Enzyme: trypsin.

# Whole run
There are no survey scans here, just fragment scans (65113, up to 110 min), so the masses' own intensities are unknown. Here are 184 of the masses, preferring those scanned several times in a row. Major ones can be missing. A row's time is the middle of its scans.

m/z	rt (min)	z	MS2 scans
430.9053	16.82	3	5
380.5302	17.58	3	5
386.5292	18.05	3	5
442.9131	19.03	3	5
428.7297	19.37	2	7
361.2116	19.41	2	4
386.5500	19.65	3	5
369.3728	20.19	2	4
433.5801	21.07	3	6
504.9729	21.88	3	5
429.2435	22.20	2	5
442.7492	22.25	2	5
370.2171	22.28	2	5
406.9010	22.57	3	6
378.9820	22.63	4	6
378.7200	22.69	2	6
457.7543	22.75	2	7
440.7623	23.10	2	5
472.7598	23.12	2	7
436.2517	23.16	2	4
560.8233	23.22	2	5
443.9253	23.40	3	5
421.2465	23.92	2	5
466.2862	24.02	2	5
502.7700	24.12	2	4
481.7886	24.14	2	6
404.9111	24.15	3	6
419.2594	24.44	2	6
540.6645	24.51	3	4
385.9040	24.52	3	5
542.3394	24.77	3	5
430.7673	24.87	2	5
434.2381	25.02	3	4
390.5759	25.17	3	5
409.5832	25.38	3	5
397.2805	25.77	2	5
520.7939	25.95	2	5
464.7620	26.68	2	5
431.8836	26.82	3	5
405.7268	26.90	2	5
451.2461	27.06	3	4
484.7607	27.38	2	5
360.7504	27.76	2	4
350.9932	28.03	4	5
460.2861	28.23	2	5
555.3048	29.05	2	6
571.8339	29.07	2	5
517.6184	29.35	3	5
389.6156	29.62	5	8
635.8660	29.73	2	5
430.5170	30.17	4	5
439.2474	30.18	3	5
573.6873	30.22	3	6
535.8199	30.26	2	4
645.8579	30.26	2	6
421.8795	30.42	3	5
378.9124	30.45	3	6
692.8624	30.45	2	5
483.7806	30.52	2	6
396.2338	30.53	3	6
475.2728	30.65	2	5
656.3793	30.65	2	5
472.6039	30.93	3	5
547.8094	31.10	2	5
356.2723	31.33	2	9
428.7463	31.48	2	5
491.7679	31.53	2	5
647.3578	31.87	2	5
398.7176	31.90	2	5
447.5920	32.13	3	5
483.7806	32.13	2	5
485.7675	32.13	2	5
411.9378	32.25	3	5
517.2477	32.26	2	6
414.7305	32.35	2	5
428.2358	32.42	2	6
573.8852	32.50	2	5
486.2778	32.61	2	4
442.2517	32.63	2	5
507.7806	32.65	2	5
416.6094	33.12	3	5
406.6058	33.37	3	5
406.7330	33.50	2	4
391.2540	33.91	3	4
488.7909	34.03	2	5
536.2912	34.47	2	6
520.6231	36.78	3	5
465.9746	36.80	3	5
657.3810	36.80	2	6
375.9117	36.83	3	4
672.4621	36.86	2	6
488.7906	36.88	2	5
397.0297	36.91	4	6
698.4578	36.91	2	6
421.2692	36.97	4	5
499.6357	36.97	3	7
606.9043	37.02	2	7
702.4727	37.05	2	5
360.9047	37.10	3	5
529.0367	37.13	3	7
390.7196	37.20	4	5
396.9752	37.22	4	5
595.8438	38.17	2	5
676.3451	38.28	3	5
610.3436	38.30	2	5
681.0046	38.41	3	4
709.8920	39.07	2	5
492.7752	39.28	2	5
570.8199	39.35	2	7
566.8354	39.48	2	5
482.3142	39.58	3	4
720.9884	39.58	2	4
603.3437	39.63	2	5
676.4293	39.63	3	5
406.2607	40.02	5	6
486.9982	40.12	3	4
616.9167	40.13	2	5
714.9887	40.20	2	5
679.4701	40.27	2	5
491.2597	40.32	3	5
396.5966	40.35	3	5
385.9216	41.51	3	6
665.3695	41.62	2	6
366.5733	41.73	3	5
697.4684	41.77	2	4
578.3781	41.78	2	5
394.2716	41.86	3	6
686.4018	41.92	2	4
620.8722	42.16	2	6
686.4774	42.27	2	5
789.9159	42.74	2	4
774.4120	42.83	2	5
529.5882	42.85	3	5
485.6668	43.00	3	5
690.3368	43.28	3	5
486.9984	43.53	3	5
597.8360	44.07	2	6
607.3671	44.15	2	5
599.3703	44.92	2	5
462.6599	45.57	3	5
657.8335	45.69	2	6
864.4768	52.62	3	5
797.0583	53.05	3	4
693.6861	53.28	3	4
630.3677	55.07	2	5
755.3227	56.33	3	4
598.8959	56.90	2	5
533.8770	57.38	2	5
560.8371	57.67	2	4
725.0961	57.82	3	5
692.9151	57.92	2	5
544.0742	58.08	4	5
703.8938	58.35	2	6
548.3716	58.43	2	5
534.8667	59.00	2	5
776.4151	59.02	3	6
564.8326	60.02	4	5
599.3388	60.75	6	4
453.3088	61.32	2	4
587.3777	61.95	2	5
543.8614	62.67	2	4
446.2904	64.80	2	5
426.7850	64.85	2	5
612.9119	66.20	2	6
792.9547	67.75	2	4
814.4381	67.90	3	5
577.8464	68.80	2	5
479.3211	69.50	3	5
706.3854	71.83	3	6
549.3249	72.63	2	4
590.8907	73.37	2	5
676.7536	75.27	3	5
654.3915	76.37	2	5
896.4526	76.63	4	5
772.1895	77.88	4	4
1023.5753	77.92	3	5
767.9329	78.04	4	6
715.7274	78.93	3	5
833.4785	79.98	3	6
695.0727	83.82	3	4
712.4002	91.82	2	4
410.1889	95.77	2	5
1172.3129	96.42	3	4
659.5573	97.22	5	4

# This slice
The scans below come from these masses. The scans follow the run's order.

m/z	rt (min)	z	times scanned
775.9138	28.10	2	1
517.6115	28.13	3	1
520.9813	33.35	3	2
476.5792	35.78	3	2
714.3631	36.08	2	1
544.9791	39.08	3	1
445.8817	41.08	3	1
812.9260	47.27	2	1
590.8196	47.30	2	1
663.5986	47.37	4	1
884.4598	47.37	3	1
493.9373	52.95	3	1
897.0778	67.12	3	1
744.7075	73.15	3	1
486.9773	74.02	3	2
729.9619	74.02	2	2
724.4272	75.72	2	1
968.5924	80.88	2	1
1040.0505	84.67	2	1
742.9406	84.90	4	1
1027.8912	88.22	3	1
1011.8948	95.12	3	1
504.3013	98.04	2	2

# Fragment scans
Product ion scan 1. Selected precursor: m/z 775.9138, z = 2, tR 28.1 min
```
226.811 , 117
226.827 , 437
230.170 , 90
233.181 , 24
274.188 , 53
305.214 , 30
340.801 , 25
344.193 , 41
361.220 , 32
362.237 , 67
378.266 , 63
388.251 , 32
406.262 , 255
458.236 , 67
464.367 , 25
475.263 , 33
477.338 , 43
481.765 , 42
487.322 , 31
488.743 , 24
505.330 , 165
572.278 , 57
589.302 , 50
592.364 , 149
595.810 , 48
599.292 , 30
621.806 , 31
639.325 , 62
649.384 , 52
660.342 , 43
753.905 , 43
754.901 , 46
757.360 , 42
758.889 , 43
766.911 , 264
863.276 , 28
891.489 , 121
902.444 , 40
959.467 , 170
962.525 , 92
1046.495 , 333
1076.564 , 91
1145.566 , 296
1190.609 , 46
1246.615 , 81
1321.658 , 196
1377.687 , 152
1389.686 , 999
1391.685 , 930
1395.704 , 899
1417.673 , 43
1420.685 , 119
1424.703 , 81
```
Suggested sequence: (+304.21)-TVSGQNANNSVR - 99%
Ions assigned: y10+ 1046.50; y11+ 1145.57; precursor-H2O++ 766.91; b1+ 406.26; y9+ 959.47; b2+ 505.33; b3+ 592.36; b6+ 891.49; b7+ 962.53; b8+ 1076.56; y4-NH3+ 458.24; a1+ 378.27; y5-NH3+ 572.28; y2+ 274.19; b4+ 649.38; y5+ 589.30; b9+ 1190.61; a2+ 477.34; y6+ 660.34; y7-NH3+ 757.36; y3-NH3+ 344.19; y8+ 902.44; y4+ 475.26; y3+ 361.22; b2-H2O+ 487.32; tag ion 305.21

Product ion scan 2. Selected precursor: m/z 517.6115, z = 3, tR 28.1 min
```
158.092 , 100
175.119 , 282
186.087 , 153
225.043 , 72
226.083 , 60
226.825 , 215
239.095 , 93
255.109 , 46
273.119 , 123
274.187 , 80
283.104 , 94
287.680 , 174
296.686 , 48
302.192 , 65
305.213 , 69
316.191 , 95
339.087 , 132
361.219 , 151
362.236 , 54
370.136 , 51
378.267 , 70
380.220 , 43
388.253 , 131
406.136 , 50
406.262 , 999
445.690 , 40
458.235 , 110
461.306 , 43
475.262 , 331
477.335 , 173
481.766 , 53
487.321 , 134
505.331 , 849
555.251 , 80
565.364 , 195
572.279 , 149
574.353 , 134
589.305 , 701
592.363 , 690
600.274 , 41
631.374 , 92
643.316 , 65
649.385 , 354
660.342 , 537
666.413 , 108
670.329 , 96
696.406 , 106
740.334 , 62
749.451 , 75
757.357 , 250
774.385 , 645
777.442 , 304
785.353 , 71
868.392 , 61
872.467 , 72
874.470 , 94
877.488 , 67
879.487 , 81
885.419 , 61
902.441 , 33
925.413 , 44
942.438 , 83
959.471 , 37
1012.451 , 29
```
The same neutral mass as scan 1, at another charge and at about the same time. Recurring here: scan 1's b4+, y2+, y3+, y4+, y5+, y6+, y8+ and y9+.
Suggested sequence: (+304.21)-TVSGQNANNSVR - 99%
Ions assigned: b1+ 406.26; b2+ 505.33; y5+ 589.31; b3+ 592.36; y7+ 774.39; y6+ 660.34; b4+ 649.39; y4+ 475.26; b5+ 777.44; y1+ 175.12; y7-NH3+ 757.36; a2+ 477.34; int(GQ) 186.09; y3+ 361.22; y5-NH3+ 572.28; b2-H2O+ 487.32; b3-H2O+ 574.35; int(SGQ) 273.12; y4-NH3+ 458.24; y1-NH3+ 158.09; b4-H2O+ 631.37; y9-NH3+ 942.44; y2+ 274.19; a5+ 749.45; a1+ 378.27; tag ion 305.21; y6-NH3+ 643.32; y8-NH3+ 885.42; int(SGQ-H2O) 255.11; y9+ 959.47; y8+ 902.44

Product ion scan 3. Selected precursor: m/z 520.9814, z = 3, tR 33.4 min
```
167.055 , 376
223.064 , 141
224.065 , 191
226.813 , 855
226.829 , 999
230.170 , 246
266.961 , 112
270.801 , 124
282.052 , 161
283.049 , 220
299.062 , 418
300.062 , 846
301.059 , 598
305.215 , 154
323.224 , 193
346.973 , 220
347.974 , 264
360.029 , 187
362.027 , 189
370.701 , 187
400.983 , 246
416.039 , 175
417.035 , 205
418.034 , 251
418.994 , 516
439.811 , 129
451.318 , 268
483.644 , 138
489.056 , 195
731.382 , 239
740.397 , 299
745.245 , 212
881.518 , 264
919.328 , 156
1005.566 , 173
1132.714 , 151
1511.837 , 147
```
Suggested sequence: no reliable match

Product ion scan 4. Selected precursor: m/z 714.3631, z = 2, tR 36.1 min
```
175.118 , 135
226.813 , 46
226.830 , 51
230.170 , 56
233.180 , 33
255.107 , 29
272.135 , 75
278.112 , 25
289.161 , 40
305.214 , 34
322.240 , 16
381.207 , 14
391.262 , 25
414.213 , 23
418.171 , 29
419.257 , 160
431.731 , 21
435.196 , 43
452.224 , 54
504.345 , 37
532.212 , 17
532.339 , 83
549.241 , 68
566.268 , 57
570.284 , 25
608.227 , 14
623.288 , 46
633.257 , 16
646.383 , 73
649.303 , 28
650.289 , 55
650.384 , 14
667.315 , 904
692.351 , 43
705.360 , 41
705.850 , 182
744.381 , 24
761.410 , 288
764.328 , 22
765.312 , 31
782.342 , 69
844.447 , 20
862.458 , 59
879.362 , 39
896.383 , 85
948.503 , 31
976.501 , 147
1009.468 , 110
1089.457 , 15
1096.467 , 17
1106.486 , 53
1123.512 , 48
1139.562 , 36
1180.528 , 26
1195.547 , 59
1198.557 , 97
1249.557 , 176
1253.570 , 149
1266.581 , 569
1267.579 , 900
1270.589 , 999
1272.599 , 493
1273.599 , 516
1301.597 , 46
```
Suggested sequence: (+304.21)-NLNDTNYNR - 99%
Ions assigned: y5+ 667.32; b4+ 761.41; precursor-NH3++ 705.85; b1+ 419.26; b6+ 976.50; y1+ 175.12; y8+ 1009.47; y7+ 896.38; b2+ 532.34; y2-NH3+ 272.14; b3+ 646.38; y6+ 782.34; y4-NH3+ 549.24; b5+ 862.46; y4+ 566.27; y5-NH3+ 650.29; y3+ 452.22; y3-NH3+ 435.20; precursor-H2O++ 705.36; y2+ 289.16; y7-NH3+ 879.36; a2+ 504.35; b7+ 1139.56; tag ion 305.21; a6+ 948.50; y6-NH3+ 765.31; y5-H2O+ 649.30; a1+ 391.26; b4-NH3+ 744.38; y6-H2O+ 764.33; b5-H2O+ 844.45

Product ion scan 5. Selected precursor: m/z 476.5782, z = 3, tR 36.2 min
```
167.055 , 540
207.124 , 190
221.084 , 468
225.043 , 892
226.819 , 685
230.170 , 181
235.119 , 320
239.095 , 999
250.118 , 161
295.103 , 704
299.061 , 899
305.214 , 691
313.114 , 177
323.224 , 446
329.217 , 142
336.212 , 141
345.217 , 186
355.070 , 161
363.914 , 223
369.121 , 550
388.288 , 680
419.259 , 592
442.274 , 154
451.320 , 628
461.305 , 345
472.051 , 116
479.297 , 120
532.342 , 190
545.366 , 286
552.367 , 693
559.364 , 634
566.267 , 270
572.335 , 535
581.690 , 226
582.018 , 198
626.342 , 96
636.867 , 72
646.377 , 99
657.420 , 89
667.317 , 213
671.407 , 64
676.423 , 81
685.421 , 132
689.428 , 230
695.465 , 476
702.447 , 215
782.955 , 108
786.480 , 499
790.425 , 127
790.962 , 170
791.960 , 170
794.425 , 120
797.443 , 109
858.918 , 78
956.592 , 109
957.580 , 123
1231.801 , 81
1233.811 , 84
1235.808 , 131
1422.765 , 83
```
The same neutral mass as scan 4, at another charge and at about the same time. Recurring here: scan 4's b1+, b2+, y4+ and y5+.
Suggested sequence: (+304.21)-NLNDTNYNR - 90%
Ions assigned: tag ion 305.21; b1+ 419.26; y4+ 566.27; y5+ 667.32; b2+ 532.34

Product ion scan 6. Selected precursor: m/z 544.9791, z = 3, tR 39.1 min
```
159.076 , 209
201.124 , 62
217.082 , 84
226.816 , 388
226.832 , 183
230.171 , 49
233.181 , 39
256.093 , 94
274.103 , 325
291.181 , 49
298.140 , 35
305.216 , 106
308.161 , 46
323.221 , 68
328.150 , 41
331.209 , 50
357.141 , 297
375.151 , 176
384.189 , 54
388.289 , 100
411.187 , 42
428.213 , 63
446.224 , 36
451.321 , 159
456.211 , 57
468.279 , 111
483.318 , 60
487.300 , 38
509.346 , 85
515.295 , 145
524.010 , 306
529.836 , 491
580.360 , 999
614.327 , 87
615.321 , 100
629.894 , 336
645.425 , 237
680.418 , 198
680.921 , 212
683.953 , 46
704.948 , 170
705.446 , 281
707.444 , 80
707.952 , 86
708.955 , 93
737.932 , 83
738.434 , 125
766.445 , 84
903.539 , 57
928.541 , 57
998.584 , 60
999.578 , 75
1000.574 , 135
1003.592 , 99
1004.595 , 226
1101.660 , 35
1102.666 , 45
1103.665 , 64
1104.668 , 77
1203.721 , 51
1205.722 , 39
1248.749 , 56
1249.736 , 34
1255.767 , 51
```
Suggested sequence: TGDTVTGTVRPPK(+304.21) - 99%
Ions assigned: y8++ 580.36; y7++ 529.84; y9++ 629.89; b3+ 274.10; b4-H2O+ 357.14; y3+ 645.43; y10++ 13C 680.92; b2+ 159.08; y10++ 680.42; b4+ 375.15; y1+ 451.32; y11++ 13C 738.43; tag ion 305.22; b3-H2O+ 256.09; int(DT) 217.08; y12++ 766.45; y11++ 737.93; int(TV) 201.12; b5-H2O+ 456.21

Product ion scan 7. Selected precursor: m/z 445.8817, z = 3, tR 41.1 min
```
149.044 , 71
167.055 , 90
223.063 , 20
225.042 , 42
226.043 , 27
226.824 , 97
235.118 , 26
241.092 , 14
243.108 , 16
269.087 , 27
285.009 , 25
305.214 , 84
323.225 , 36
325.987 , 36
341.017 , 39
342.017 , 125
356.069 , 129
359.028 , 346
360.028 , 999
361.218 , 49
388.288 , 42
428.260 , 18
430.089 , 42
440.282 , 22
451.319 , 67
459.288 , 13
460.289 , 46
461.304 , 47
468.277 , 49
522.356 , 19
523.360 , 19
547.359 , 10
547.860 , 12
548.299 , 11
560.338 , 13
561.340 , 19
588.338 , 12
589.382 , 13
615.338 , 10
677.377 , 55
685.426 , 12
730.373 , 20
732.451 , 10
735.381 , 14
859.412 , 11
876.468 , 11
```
Suggested sequence: (+304.21)-YFDEHPHS - 90%
Ions assigned: tag ion 305.21; b1+ 468.28; a1+ 440.28; b3+ 730.37; y2+ 243.11; b4+ 859.41; b2+ 615.34
Likely also present: (+304.21)-GVTDAQVVSR (3+, m/z 445.92): y3+ 361.22; y4+ 460.29; b2+ 461.30; b4+ 677.38; b6+ 876.47

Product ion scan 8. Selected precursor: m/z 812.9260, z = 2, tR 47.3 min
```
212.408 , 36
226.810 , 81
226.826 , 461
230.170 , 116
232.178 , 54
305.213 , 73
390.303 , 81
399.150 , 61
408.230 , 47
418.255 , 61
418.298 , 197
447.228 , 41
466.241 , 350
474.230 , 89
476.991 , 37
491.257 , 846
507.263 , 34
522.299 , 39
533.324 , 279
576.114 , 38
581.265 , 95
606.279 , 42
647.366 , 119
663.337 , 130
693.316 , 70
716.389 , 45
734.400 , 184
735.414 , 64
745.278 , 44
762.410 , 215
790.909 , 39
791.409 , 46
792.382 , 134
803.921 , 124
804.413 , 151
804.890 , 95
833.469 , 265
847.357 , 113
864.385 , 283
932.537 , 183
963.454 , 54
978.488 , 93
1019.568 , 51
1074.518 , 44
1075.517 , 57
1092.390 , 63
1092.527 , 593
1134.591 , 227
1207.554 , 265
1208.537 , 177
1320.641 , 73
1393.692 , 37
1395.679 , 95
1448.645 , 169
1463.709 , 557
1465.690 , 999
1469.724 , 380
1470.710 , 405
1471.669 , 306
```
Suggested sequence: (+304.21)-LDNSVVSDNTTR - 99%
Ions assigned: y4+ 491.26; y10+ 1092.53; b2+ 533.32; b5+ 833.47; y11+ 1207.55; b8+ 1134.59; b1+ 418.30; b4+ 734.40; b6+ 932.54; precursor-NH3++ 804.41; y7+ 792.38; precursor-H2O++ 803.92; b3+ 647.37; y9+ 978.49; y4-NH3+ 474.23; a1+ 390.30; tag ion 305.21; y6+ 693.32; y10-H2O+ 13C 1075.52; b7+ 1019.57; b4-H2O+ 716.39; y10-H2O+ 1074.52; y5+ 606.28
Likely also present: (+304.21)-NMNVPGEDQYR (2+, m/z 813.90): y3+ 466.24; y4+ 581.27; y7+ 864.39; y8+ 963.45; y10+ 1208.54

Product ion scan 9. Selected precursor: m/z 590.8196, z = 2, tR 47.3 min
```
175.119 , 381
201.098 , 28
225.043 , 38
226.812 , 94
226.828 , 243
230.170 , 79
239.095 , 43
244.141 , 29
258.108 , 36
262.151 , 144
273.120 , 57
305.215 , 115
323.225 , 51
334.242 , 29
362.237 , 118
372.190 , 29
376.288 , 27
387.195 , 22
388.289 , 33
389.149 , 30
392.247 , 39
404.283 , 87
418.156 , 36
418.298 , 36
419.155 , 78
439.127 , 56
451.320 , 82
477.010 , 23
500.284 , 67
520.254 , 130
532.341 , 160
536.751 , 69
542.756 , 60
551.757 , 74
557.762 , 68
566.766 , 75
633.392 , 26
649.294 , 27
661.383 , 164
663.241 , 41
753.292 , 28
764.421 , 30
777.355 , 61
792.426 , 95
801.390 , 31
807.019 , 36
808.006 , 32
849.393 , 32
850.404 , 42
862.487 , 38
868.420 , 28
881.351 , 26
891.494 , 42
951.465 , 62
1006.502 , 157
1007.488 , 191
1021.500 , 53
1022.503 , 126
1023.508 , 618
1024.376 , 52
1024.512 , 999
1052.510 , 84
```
Suggested sequence: (+304.21)-VQEMVDR - 99%
Ions assigned: y1+ 175.12; b3+ 661.38; b2+ 532.34; y4+ 520.25; tag ion 305.22; b4+ 792.43; b1+ 404.28; y6+ 777.36; y2-NH3+ 273.12; b5+ 891.49; int(QEM) 389.15; y3-NH3+ 372.19; a1+ 376.29; y5+ 649.29; a3+ 633.39

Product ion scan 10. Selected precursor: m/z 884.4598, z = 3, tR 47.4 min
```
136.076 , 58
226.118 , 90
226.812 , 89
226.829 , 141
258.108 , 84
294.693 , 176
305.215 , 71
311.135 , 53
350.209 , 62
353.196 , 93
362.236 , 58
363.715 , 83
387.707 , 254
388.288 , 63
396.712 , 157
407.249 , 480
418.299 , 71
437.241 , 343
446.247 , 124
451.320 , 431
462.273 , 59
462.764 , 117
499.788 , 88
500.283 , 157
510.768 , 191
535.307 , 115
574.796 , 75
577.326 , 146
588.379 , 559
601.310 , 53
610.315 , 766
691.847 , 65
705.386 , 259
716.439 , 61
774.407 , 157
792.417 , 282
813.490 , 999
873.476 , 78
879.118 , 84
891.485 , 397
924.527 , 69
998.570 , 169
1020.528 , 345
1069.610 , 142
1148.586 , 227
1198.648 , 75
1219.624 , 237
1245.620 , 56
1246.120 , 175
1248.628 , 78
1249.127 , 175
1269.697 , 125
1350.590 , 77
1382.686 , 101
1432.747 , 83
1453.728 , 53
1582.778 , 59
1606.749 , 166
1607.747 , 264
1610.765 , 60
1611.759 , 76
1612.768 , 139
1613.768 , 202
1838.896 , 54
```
Suggested sequence: (+304.21)-GSQQSVEQAYAEAGQPQHK(+304.21) - 99%
Ions assigned: y4+ 813.49; y2+ 588.38; y4++ 407.25; y1+ 451.32; b6+ 891.49; b7+ 1020.53; b5+ 792.42; b4+ 705.39; b9+ 1219.62; b8+ 1148.59; y2++ 294.69; y6+ 998.57; b5-H2O+ 774.41; b3+ 577.33; y7+ 1069.61; y9+ 1269.70; y5-NH3++ 462.76; y7++ 535.31; b10+ 1382.69; int(QP) 226.12; y6++ 499.79; int(EQ) 258.11; y10+ 1432.75; b6-H2O+ 873.48; y8+ 1198.65; tag ion 305.22; y5-NH3+ 924.53; y3-NH3++ 350.21; y3+ 716.44; b12+ 1582.78; Imm-Y 136.08; b1+ 362.24; b15+ 1838.90; b11+ 1453.73

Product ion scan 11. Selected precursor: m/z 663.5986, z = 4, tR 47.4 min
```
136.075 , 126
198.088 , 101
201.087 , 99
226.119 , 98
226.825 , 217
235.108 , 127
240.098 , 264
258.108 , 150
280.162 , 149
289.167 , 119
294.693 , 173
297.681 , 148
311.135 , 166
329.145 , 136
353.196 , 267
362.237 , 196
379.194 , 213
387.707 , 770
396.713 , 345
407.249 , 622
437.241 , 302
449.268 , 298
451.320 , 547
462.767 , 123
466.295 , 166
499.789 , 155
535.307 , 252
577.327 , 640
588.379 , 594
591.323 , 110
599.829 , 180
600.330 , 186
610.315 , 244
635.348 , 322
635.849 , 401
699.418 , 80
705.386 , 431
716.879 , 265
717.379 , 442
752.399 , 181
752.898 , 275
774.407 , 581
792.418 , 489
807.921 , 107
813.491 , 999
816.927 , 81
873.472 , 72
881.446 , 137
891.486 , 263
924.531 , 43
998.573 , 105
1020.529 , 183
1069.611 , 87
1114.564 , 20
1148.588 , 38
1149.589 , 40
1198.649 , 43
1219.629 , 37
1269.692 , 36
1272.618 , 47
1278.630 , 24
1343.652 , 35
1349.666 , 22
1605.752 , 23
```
The same neutral mass as scan 10, in a different charge state and at about the same time. Recurring here: scan 10's y4+, y4++, y6+, y6++, y7+, y7++, y8+ and y9+.
Suggested sequence: (+304.21)-GSQQSVEQAYAEAGQPQHK(+304.21) - 99%
Ions assigned: y4+ 813.49; b3+ 577.33; y4++ 407.25; y2+ 588.38; b5-H2O+ 774.41; y1+ 451.32; b5+ 792.42; y10++ 13C 717.38; b4+ 705.39; y9++ 13C 635.85; y9++ 635.35; b2+ 449.27; y11++ 13C 752.90; y10++ 716.88; int(EQ-H2O) 240.10; b6+ 891.49; y7++ 535.31; b1+ 362.24; y8++ 13C 600.33; b7+ 1020.53; y11++ 752.40; y8++ 599.83; y2++ 294.69; int(EQA-H2O) 311.14; y6++ 499.79; int(EQ) 258.11; int(EQA) 329.15; int(AY) 235.11; Imm-Y 136.08; y5-NH3++ 462.77; y12-NH3++ 807.92; y6+ 998.57; int(AE) 201.09; int(QP) 226.12; y7+ 1069.61; y3-NH3+ 699.42; b6-H2O+ 873.47; y8+ 1198.65; y5-NH3+ 924.53; b8+ 13C 1149.59; b8+ 1148.59; b9+ 1219.63; y9+ 1269.69

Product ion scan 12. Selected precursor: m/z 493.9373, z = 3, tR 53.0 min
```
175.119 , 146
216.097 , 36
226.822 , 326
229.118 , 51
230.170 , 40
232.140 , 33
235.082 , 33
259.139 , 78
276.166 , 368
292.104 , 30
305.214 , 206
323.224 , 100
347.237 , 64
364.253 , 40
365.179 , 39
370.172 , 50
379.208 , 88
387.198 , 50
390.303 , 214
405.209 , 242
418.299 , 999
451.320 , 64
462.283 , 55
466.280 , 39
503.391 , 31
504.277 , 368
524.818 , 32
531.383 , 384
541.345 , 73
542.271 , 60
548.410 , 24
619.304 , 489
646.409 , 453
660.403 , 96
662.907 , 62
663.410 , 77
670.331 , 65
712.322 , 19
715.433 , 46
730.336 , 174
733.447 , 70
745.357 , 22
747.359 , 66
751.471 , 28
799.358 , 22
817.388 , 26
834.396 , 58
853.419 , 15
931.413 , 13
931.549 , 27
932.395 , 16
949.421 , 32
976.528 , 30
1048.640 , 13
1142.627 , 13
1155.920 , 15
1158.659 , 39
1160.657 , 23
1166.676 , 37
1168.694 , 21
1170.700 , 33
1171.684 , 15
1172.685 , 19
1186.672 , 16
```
Suggested sequence: (+304.21)-LIDSQDVETR - 99%
Ions assigned: b1+ 418.30; y5+ 619.30; b3+ 646.41; b2+ 531.38; y2+ 276.17; y4+ 504.28; y3+ 405.21; a1+ 390.30; tag ion 305.21; y6-NH3+ 730.34; y1+ 175.12; y2-NH3+ 259.14; b4+ 733.45; y6+ 747.36; y7+ 834.40; int(ID) 229.12; y3-H2O+ 387.20; b4-H2O+ 715.43; y6-H2O++ 365.18; int(SQ) 216.10; y8+ 949.42; a2+ 503.39; b6+ 976.53; y8-NH3+ 932.40; y8-H2O+ 931.41

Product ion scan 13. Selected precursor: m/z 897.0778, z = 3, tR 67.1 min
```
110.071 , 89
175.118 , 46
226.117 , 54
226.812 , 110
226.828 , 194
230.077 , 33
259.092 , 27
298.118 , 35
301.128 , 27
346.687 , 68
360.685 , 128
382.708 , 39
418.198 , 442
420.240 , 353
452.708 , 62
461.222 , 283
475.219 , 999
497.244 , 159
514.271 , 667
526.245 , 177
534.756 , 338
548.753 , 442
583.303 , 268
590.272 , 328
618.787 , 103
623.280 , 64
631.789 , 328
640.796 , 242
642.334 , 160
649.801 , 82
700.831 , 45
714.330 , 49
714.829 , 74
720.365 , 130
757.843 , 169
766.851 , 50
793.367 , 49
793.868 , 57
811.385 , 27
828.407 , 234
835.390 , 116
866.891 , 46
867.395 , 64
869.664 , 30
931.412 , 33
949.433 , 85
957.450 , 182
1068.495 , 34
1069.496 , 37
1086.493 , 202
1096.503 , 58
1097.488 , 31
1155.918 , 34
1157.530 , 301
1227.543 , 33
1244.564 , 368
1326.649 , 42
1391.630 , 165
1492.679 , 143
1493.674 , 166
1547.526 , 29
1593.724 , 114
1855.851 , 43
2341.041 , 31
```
Suggested sequence: (+304.21)-DYHDNFTTFSAEEWQPQNR - 99%
Ions assigned: b5++ 475.22; y4+ 514.27; b6++ 548.75; b4++ 418.20; y10+ 1244.56; b1+ 420.24; b7-H2O++ 590.27; y9+ 1157.53; b2+ 583.30; b8-H2O++ 640.80; y6+ 828.41; y8+ 1086.49; y7+ 957.45; b10-H2O++ 757.84; y12+ 13C 1493.67; y11+ 1391.63; y5+ 642.33; y4-NH3+ 497.24; y12+ 1492.68; b3+ 720.37; b3++ 360.69; b4+ 835.39; y13+ 1593.72; Imm-H 110.07; b5+ 949.43; b8++ 649.80; b9-H2O++ 13C 714.83; b12++ 13C 867.40; b6+ 1096.50; b11-H2O++ 13C 793.87; int(QP) 226.12; b10++ 766.85; b11-H2O++ 793.37; b9-H2O++ 714.33; b12++ 866.89; y1+ 175.12; y10-NH3+ 1227.54; b13++ 931.41; int(DN) 230.08; int(EE) 259.09; y6-NH3+ 811.39; int(YH) 301.13

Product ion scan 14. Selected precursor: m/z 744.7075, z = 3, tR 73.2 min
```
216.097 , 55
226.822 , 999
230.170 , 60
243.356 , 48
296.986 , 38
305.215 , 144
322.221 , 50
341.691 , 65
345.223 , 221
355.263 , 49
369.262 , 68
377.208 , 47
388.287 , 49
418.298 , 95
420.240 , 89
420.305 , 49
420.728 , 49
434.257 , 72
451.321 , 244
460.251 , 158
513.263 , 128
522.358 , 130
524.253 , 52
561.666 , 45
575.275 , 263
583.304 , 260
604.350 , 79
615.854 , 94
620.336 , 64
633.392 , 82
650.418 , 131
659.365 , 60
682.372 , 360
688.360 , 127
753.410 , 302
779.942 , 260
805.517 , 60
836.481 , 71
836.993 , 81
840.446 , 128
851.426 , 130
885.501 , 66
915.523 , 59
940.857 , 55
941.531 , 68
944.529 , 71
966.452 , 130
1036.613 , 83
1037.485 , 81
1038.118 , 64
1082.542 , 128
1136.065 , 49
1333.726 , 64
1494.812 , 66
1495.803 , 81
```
Suggested sequence: (+304.21)-DYVASQGGLADYIN(+0.98)DIGR - 99%
Ions assigned: b3+ 682.37; b4+ 753.41; y5+ 575.28; b2+ 583.30; y3+ 345.22; y4+ 460.25; tag ion 305.22; y8+ 966.45; y7+ 851.43; b5+ 840.45; b8+ 1082.54; y6+ 688.36; b1+ 420.24; y9+ 1037.49

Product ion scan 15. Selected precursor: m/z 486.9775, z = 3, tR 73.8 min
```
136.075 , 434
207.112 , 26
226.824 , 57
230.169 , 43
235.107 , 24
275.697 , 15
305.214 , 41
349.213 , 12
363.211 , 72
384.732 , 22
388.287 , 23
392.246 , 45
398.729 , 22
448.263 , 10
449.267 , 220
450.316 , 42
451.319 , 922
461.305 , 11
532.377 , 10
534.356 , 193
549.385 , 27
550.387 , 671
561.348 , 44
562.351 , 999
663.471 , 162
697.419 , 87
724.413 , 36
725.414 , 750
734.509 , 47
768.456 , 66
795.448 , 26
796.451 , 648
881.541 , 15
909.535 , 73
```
Suggested sequence: (+304.21)-SGIYALVK(+304.21) - 99%
Ions assigned: b3+ 562.35; y1+ 451.32; b4+ 725.41; y2+ 550.39; b5+ 796.45; Imm-Y 136.08; b2+ 449.27; a3+ 534.36; y3+ 663.47; a4+ 697.42; b6+ 909.54; a5+ 768.46; y4+ 734.51; b1+ 392.25; tag ion 305.21; int(YA-CO) 207.11; int(YA) 235.11; y2++ 275.70; a6+ 881.54; y2-H2O+ 532.38

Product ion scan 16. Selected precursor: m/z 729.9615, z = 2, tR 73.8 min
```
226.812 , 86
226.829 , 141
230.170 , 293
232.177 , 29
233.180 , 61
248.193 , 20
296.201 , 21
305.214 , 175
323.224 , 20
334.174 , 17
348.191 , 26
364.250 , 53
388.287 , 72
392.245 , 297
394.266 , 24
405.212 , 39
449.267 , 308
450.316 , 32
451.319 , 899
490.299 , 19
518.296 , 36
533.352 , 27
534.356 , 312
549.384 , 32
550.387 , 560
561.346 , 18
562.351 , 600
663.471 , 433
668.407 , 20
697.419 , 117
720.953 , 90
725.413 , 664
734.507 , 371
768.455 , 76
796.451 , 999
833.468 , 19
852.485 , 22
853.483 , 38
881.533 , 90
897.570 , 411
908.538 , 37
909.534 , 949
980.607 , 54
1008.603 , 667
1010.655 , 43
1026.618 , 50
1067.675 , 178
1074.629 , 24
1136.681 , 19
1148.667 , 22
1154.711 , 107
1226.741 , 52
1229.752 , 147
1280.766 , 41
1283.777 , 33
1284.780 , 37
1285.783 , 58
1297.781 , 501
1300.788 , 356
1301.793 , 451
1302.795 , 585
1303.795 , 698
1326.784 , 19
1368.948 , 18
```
The same neutral mass as scan 15, in a different charge state and at about the same time. The peaks in common include scan 15's b3+, b4+, b5+, b6+, y1+, y2+, y3+ and y4+.
Suggested sequence: (+304.21)-SGIYALVK(+304.21) - 99%
Ions assigned: b5+ 796.45; b6+ 909.53; y1+ 451.32; b7+ 1008.60; b4+ 725.41; b3+ 562.35; y2+ 550.39; y3+ 663.47; y5+ 897.57; y4+ 734.51; a3+ 534.36; b2+ 449.27; b1+ 392.25; y7+ 1067.68; tag ion 305.21; a4+ 697.42; precursor-H2O++ 720.95; a5+ 768.46; a7+ 980.61; a1+ 364.25; y6+ 1010.66; int(GIYA) 405.21; int(IYA) 348.19; int(GIY) 334.17

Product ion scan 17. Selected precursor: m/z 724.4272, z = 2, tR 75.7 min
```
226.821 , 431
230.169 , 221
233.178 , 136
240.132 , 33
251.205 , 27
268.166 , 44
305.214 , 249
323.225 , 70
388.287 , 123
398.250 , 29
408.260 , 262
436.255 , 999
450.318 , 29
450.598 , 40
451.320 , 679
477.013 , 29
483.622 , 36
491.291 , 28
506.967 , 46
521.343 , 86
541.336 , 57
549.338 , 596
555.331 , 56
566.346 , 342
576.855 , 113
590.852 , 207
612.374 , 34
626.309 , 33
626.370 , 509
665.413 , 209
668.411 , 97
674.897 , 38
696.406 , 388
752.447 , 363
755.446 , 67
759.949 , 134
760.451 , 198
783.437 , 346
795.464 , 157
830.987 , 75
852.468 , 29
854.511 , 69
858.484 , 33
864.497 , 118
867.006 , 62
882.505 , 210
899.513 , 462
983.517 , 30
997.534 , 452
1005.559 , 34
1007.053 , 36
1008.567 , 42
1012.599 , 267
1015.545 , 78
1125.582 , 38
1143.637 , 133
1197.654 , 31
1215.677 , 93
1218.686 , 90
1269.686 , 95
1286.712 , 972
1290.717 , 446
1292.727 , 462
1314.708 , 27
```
Suggested sequence: (+304.21)-MIFSVDK(+304.21) - 99%
Ions assigned: b1+ 436.26; y1+ 451.32; b2+ 549.34; y5+ 899.51; b6+ 997.53; b3+ 696.41; y4+ 752.45; b4+ 783.44; y2+ 566.35; y6+ 1012.60; a1+ 408.26; tag ion 305.21; b5+ 882.51; y3+ 665.41; b5-H2O+ 864.50; a3+ 668.41; a2+ 521.34; a5+ 854.51; a4+ 755.45

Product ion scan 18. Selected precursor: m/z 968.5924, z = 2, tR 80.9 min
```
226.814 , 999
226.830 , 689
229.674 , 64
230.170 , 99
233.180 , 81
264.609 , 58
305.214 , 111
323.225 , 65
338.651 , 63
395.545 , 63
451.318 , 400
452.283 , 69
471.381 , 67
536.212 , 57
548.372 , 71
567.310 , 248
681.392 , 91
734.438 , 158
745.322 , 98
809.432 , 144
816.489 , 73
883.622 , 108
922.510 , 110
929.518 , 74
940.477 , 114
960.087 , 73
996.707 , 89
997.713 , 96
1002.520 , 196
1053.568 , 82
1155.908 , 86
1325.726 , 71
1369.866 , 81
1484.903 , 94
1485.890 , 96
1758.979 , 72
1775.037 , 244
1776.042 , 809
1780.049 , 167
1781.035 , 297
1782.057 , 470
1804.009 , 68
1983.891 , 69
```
Suggested sequence: (+304.21)-FDLEMLK(+304.21)K(+304.21) - 99%
Ions assigned: y1+ 451.32; b2+ 567.31; b4+ 809.43; b5+ 940.48; tag ion 305.21; y2+ 883.62; y3+ 13C 997.71; y7+ 1484.90; y3+ 996.71; b6+ 1053.57; y6+ 1369.87; precursor-NH3++ 960.09; b1+ 452.28

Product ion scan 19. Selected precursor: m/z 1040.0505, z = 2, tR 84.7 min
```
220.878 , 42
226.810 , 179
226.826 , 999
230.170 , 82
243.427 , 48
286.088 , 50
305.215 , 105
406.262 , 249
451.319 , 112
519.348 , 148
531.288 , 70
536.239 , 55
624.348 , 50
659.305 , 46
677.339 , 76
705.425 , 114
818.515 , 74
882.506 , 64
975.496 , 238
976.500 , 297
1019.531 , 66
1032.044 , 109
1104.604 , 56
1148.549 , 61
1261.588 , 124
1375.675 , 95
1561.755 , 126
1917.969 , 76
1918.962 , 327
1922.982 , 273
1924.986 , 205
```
Suggested sequence: (+304.21)-TLWINGDWITGQGASR - 90%
Ions assigned: b1+ 406.26; y9+ 975.50; b2+ 519.35; y12+ 1261.59; b3+ 705.43; tag ion 305.22; b4+ 818.52; b7+ 1104.60; y7-NH3+ 659.31

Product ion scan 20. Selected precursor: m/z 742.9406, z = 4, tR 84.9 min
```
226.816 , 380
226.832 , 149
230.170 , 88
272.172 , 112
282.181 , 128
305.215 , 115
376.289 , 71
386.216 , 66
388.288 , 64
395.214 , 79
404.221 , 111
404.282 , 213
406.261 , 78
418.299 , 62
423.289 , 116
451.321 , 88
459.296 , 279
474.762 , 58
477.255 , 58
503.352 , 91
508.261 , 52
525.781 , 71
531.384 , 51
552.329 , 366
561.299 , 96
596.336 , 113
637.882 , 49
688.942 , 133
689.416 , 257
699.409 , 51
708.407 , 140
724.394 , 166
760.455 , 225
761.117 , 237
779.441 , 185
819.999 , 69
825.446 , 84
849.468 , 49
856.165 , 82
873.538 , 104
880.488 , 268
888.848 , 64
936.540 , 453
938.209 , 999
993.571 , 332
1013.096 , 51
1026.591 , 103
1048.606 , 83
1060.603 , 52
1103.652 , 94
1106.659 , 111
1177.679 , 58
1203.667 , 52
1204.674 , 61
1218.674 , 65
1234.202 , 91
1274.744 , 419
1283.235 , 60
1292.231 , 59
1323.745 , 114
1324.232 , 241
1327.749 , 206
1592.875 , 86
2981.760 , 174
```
Suggested sequence: (+304.21)-VVADAIAK(+304.21)FNIDADK(+304.21)VNPR - 99%
Ions assigned: y7++ 552.33; y5++ 459.30; b4+ 689.42; b5+ 760.46; b1+ 404.28; b8++ 688.94; tag ion 305.22; y2+ 272.17; b6+ 873.54; b14++ 1026.59; y7+ 1103.65; b2+ 503.35; y11+ 1592.88; y13++ 1048.61; a1+ 376.29; y3+ 386.22; y8+ 1218.67; y18++ 1283.24; y13+++ 699.41; y12++ 1013.10

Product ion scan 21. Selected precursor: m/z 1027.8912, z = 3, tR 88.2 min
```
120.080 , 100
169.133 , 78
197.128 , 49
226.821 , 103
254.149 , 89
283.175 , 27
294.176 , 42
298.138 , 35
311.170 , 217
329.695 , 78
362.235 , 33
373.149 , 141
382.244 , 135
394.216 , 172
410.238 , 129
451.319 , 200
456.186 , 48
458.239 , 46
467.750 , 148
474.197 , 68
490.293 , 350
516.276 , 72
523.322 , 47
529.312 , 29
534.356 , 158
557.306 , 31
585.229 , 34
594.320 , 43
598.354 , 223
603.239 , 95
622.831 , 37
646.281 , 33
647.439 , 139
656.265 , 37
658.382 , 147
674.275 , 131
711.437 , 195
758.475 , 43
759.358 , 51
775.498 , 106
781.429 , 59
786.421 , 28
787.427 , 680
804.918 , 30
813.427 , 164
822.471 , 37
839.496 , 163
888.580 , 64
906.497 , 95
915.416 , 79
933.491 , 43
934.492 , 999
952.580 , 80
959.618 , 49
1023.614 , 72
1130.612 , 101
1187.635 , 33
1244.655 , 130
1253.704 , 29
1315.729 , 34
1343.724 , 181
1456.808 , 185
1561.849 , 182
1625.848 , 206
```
Suggested sequence: (+304.21)-GQPAEFPVGGVIPGW(+31.99)TEALQLM(+15.99)K(+304.21) - 85% or none of these - 15%
Ions assigned: b6+ 934.49; b5+ 787.43; b2+ 490.29; y2+ 598.35; int(PVGG) 311.17; y11+ 1625.85; y1+ 451.32; y3+ 711.44; b12+ 1456.81; y11-CH4SO+ 1561.85; b11+ 1343.72; y11++ 813.43; y4+ 839.50; y2-CH4SO+ 534.36; b4+ 658.38; int(PGW(+31.99)) 373.15; y3-CH4SO+ 647.44; int(PGW(+31.99)TEA) 674.28; b10+ 1244.66; int(PVGGV) 410.24; y4-CH4SO+ 775.50; b8+ 1130.61; Imm-F 120.08; int(PGW(+31.99)TE) 603.24; a6+ 906.50; int(PVG) 254.15; y5+ 952.58; int(PV-CO) 169.13; y6+ 1023.61; int(PGW(+31.99)T) 474.20; y5-CH4SO+ 888.58; y11-CH4SO++ 781.43; int(PV) 197.13; y6-CH4SO+ 959.62; int(PVGGVI) 523.32; y4-NH3+ 822.47; int(PAE) 298.14; a11+ 1315.73; b9+ 1187.64; b1+ 362.24; y11-NH3++ 804.92; y8+ 1253.70

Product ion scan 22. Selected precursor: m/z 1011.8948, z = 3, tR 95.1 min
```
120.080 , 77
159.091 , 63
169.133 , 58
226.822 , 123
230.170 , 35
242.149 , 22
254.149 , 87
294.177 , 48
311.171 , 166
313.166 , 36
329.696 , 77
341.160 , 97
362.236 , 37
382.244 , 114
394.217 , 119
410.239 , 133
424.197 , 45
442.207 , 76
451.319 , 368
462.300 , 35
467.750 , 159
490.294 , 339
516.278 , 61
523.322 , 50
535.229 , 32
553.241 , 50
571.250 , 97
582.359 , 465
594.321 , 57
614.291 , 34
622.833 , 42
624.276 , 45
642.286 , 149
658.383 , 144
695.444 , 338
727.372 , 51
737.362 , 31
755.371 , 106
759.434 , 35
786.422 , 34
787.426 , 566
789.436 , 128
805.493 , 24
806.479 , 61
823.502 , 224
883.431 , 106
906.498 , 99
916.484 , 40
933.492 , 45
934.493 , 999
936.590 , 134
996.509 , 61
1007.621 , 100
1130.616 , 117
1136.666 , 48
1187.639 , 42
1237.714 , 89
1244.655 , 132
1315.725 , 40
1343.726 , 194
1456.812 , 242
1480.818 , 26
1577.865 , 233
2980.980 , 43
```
Compared with scan 21, the neutral mass is about 47.99 Da lighter. Shared peaks include that scan's b5+, b6+, b8+, b9+, b10+, b11+, b12+ and y1+. Shifted by that mass, divided by the ion's charge: scan 21's y11+ to 1577.87, y11++ to 789.44.
Suggested sequence: (+304.21)-GQPAEFPVGGVIPGWTEALQLMK(+304.21) - 99%
Ions assigned: b6+ 934.49; b5+ 787.43; y2+ 582.36; y1+ 451.32; b2+ 490.29; y3+ 695.44; b12+ 1456.81; y11+ 1577.87; y4+ 823.50; b11+ 1343.73; int(PVGG) 311.17; int(PGWTEA) 642.29; b4+ 658.38; y5+ 936.59; int(PVGGV) 410.24; b10+ 1244.66; y11++ 789.44; b8+ 1130.62; y6+ 1007.62; a6+ 906.50; int(PGWTE) 571.25; int(PGW) 341.16; y8+ 1237.71; int(PVG) 254.15; Imm-F 120.08; int(PGWT) 442.21; Imm-W 159.09; y4-NH3+ 806.48; int(PVGGVI) 523.32; y7+ 1136.67; b9+ 1187.64; b6-H2O+ 916.48; a11+ 1315.73; b1+ 362.24; a2+ 462.30; a5+ 759.43; y10+ 1480.82; y4-H2O+ 805.49; int(LQ) 242.15

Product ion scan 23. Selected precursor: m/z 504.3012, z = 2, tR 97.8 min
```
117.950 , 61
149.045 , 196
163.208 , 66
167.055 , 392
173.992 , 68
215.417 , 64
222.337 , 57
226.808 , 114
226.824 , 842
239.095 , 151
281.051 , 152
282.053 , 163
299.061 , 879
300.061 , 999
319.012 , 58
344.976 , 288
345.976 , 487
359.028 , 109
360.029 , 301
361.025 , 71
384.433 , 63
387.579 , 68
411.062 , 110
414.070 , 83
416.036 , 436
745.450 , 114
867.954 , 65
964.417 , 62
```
Suggested sequence: no peptide assigned

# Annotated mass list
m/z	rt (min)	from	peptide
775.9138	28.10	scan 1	(+304.21)-TVSGQNANNSVR
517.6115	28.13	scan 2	(+304.21)-TVSGQNANNSVR
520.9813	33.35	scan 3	unlabelled
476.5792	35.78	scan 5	(+304.21)-NLNDTNYNR
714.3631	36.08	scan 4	(+304.21)-NLNDTNYNR
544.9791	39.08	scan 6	TGDTVTGTVRPPK(+304.21)
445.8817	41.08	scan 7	(+304.21)-YFDEHPHS
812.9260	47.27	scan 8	(+304.21)-LDNSVVSDNTTR
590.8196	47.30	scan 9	(+304.21)-VQEMVDR
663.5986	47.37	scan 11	(+304.21)-GSQQSVEQAYAEAGQPQHK(+304.21)
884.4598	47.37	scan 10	(+304.21)-GSQQSVEQAYAEAGQPQHK(+304.21)
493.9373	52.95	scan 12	(+304.21)-LIDSQDVETR
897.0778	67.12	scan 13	(+304.21)-DYHDNFTTFSAEEWQPQNR
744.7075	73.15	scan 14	(+304.21)-DYVASQGGLADYIN(+0.98)DIGR
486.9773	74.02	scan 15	(+304.21)-SGIYALVK(+304.21)
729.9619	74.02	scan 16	(+304.21)-SGIYALVK(+304.21)
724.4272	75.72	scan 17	(+304.21)-MIFSVDK(+304.21)
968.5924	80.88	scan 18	(+304.21)-FDLEMLK(+304.21)K(+304.21)
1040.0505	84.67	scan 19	(+304.21)-TLWINGDWITGQGASR
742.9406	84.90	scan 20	(+304.21)-VVADAIAK(+304.21)FNIDADK(+304.21)VNPR
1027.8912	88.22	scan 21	(+304.21)-GQPAEFPVGGVIPGW(+31.99)TEALQLM(+15.99)K(+304.21)
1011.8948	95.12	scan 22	(+304.21)-GQPAEFPVGGVIPGWTEALQLMK(+304.21)
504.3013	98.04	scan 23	unlabelled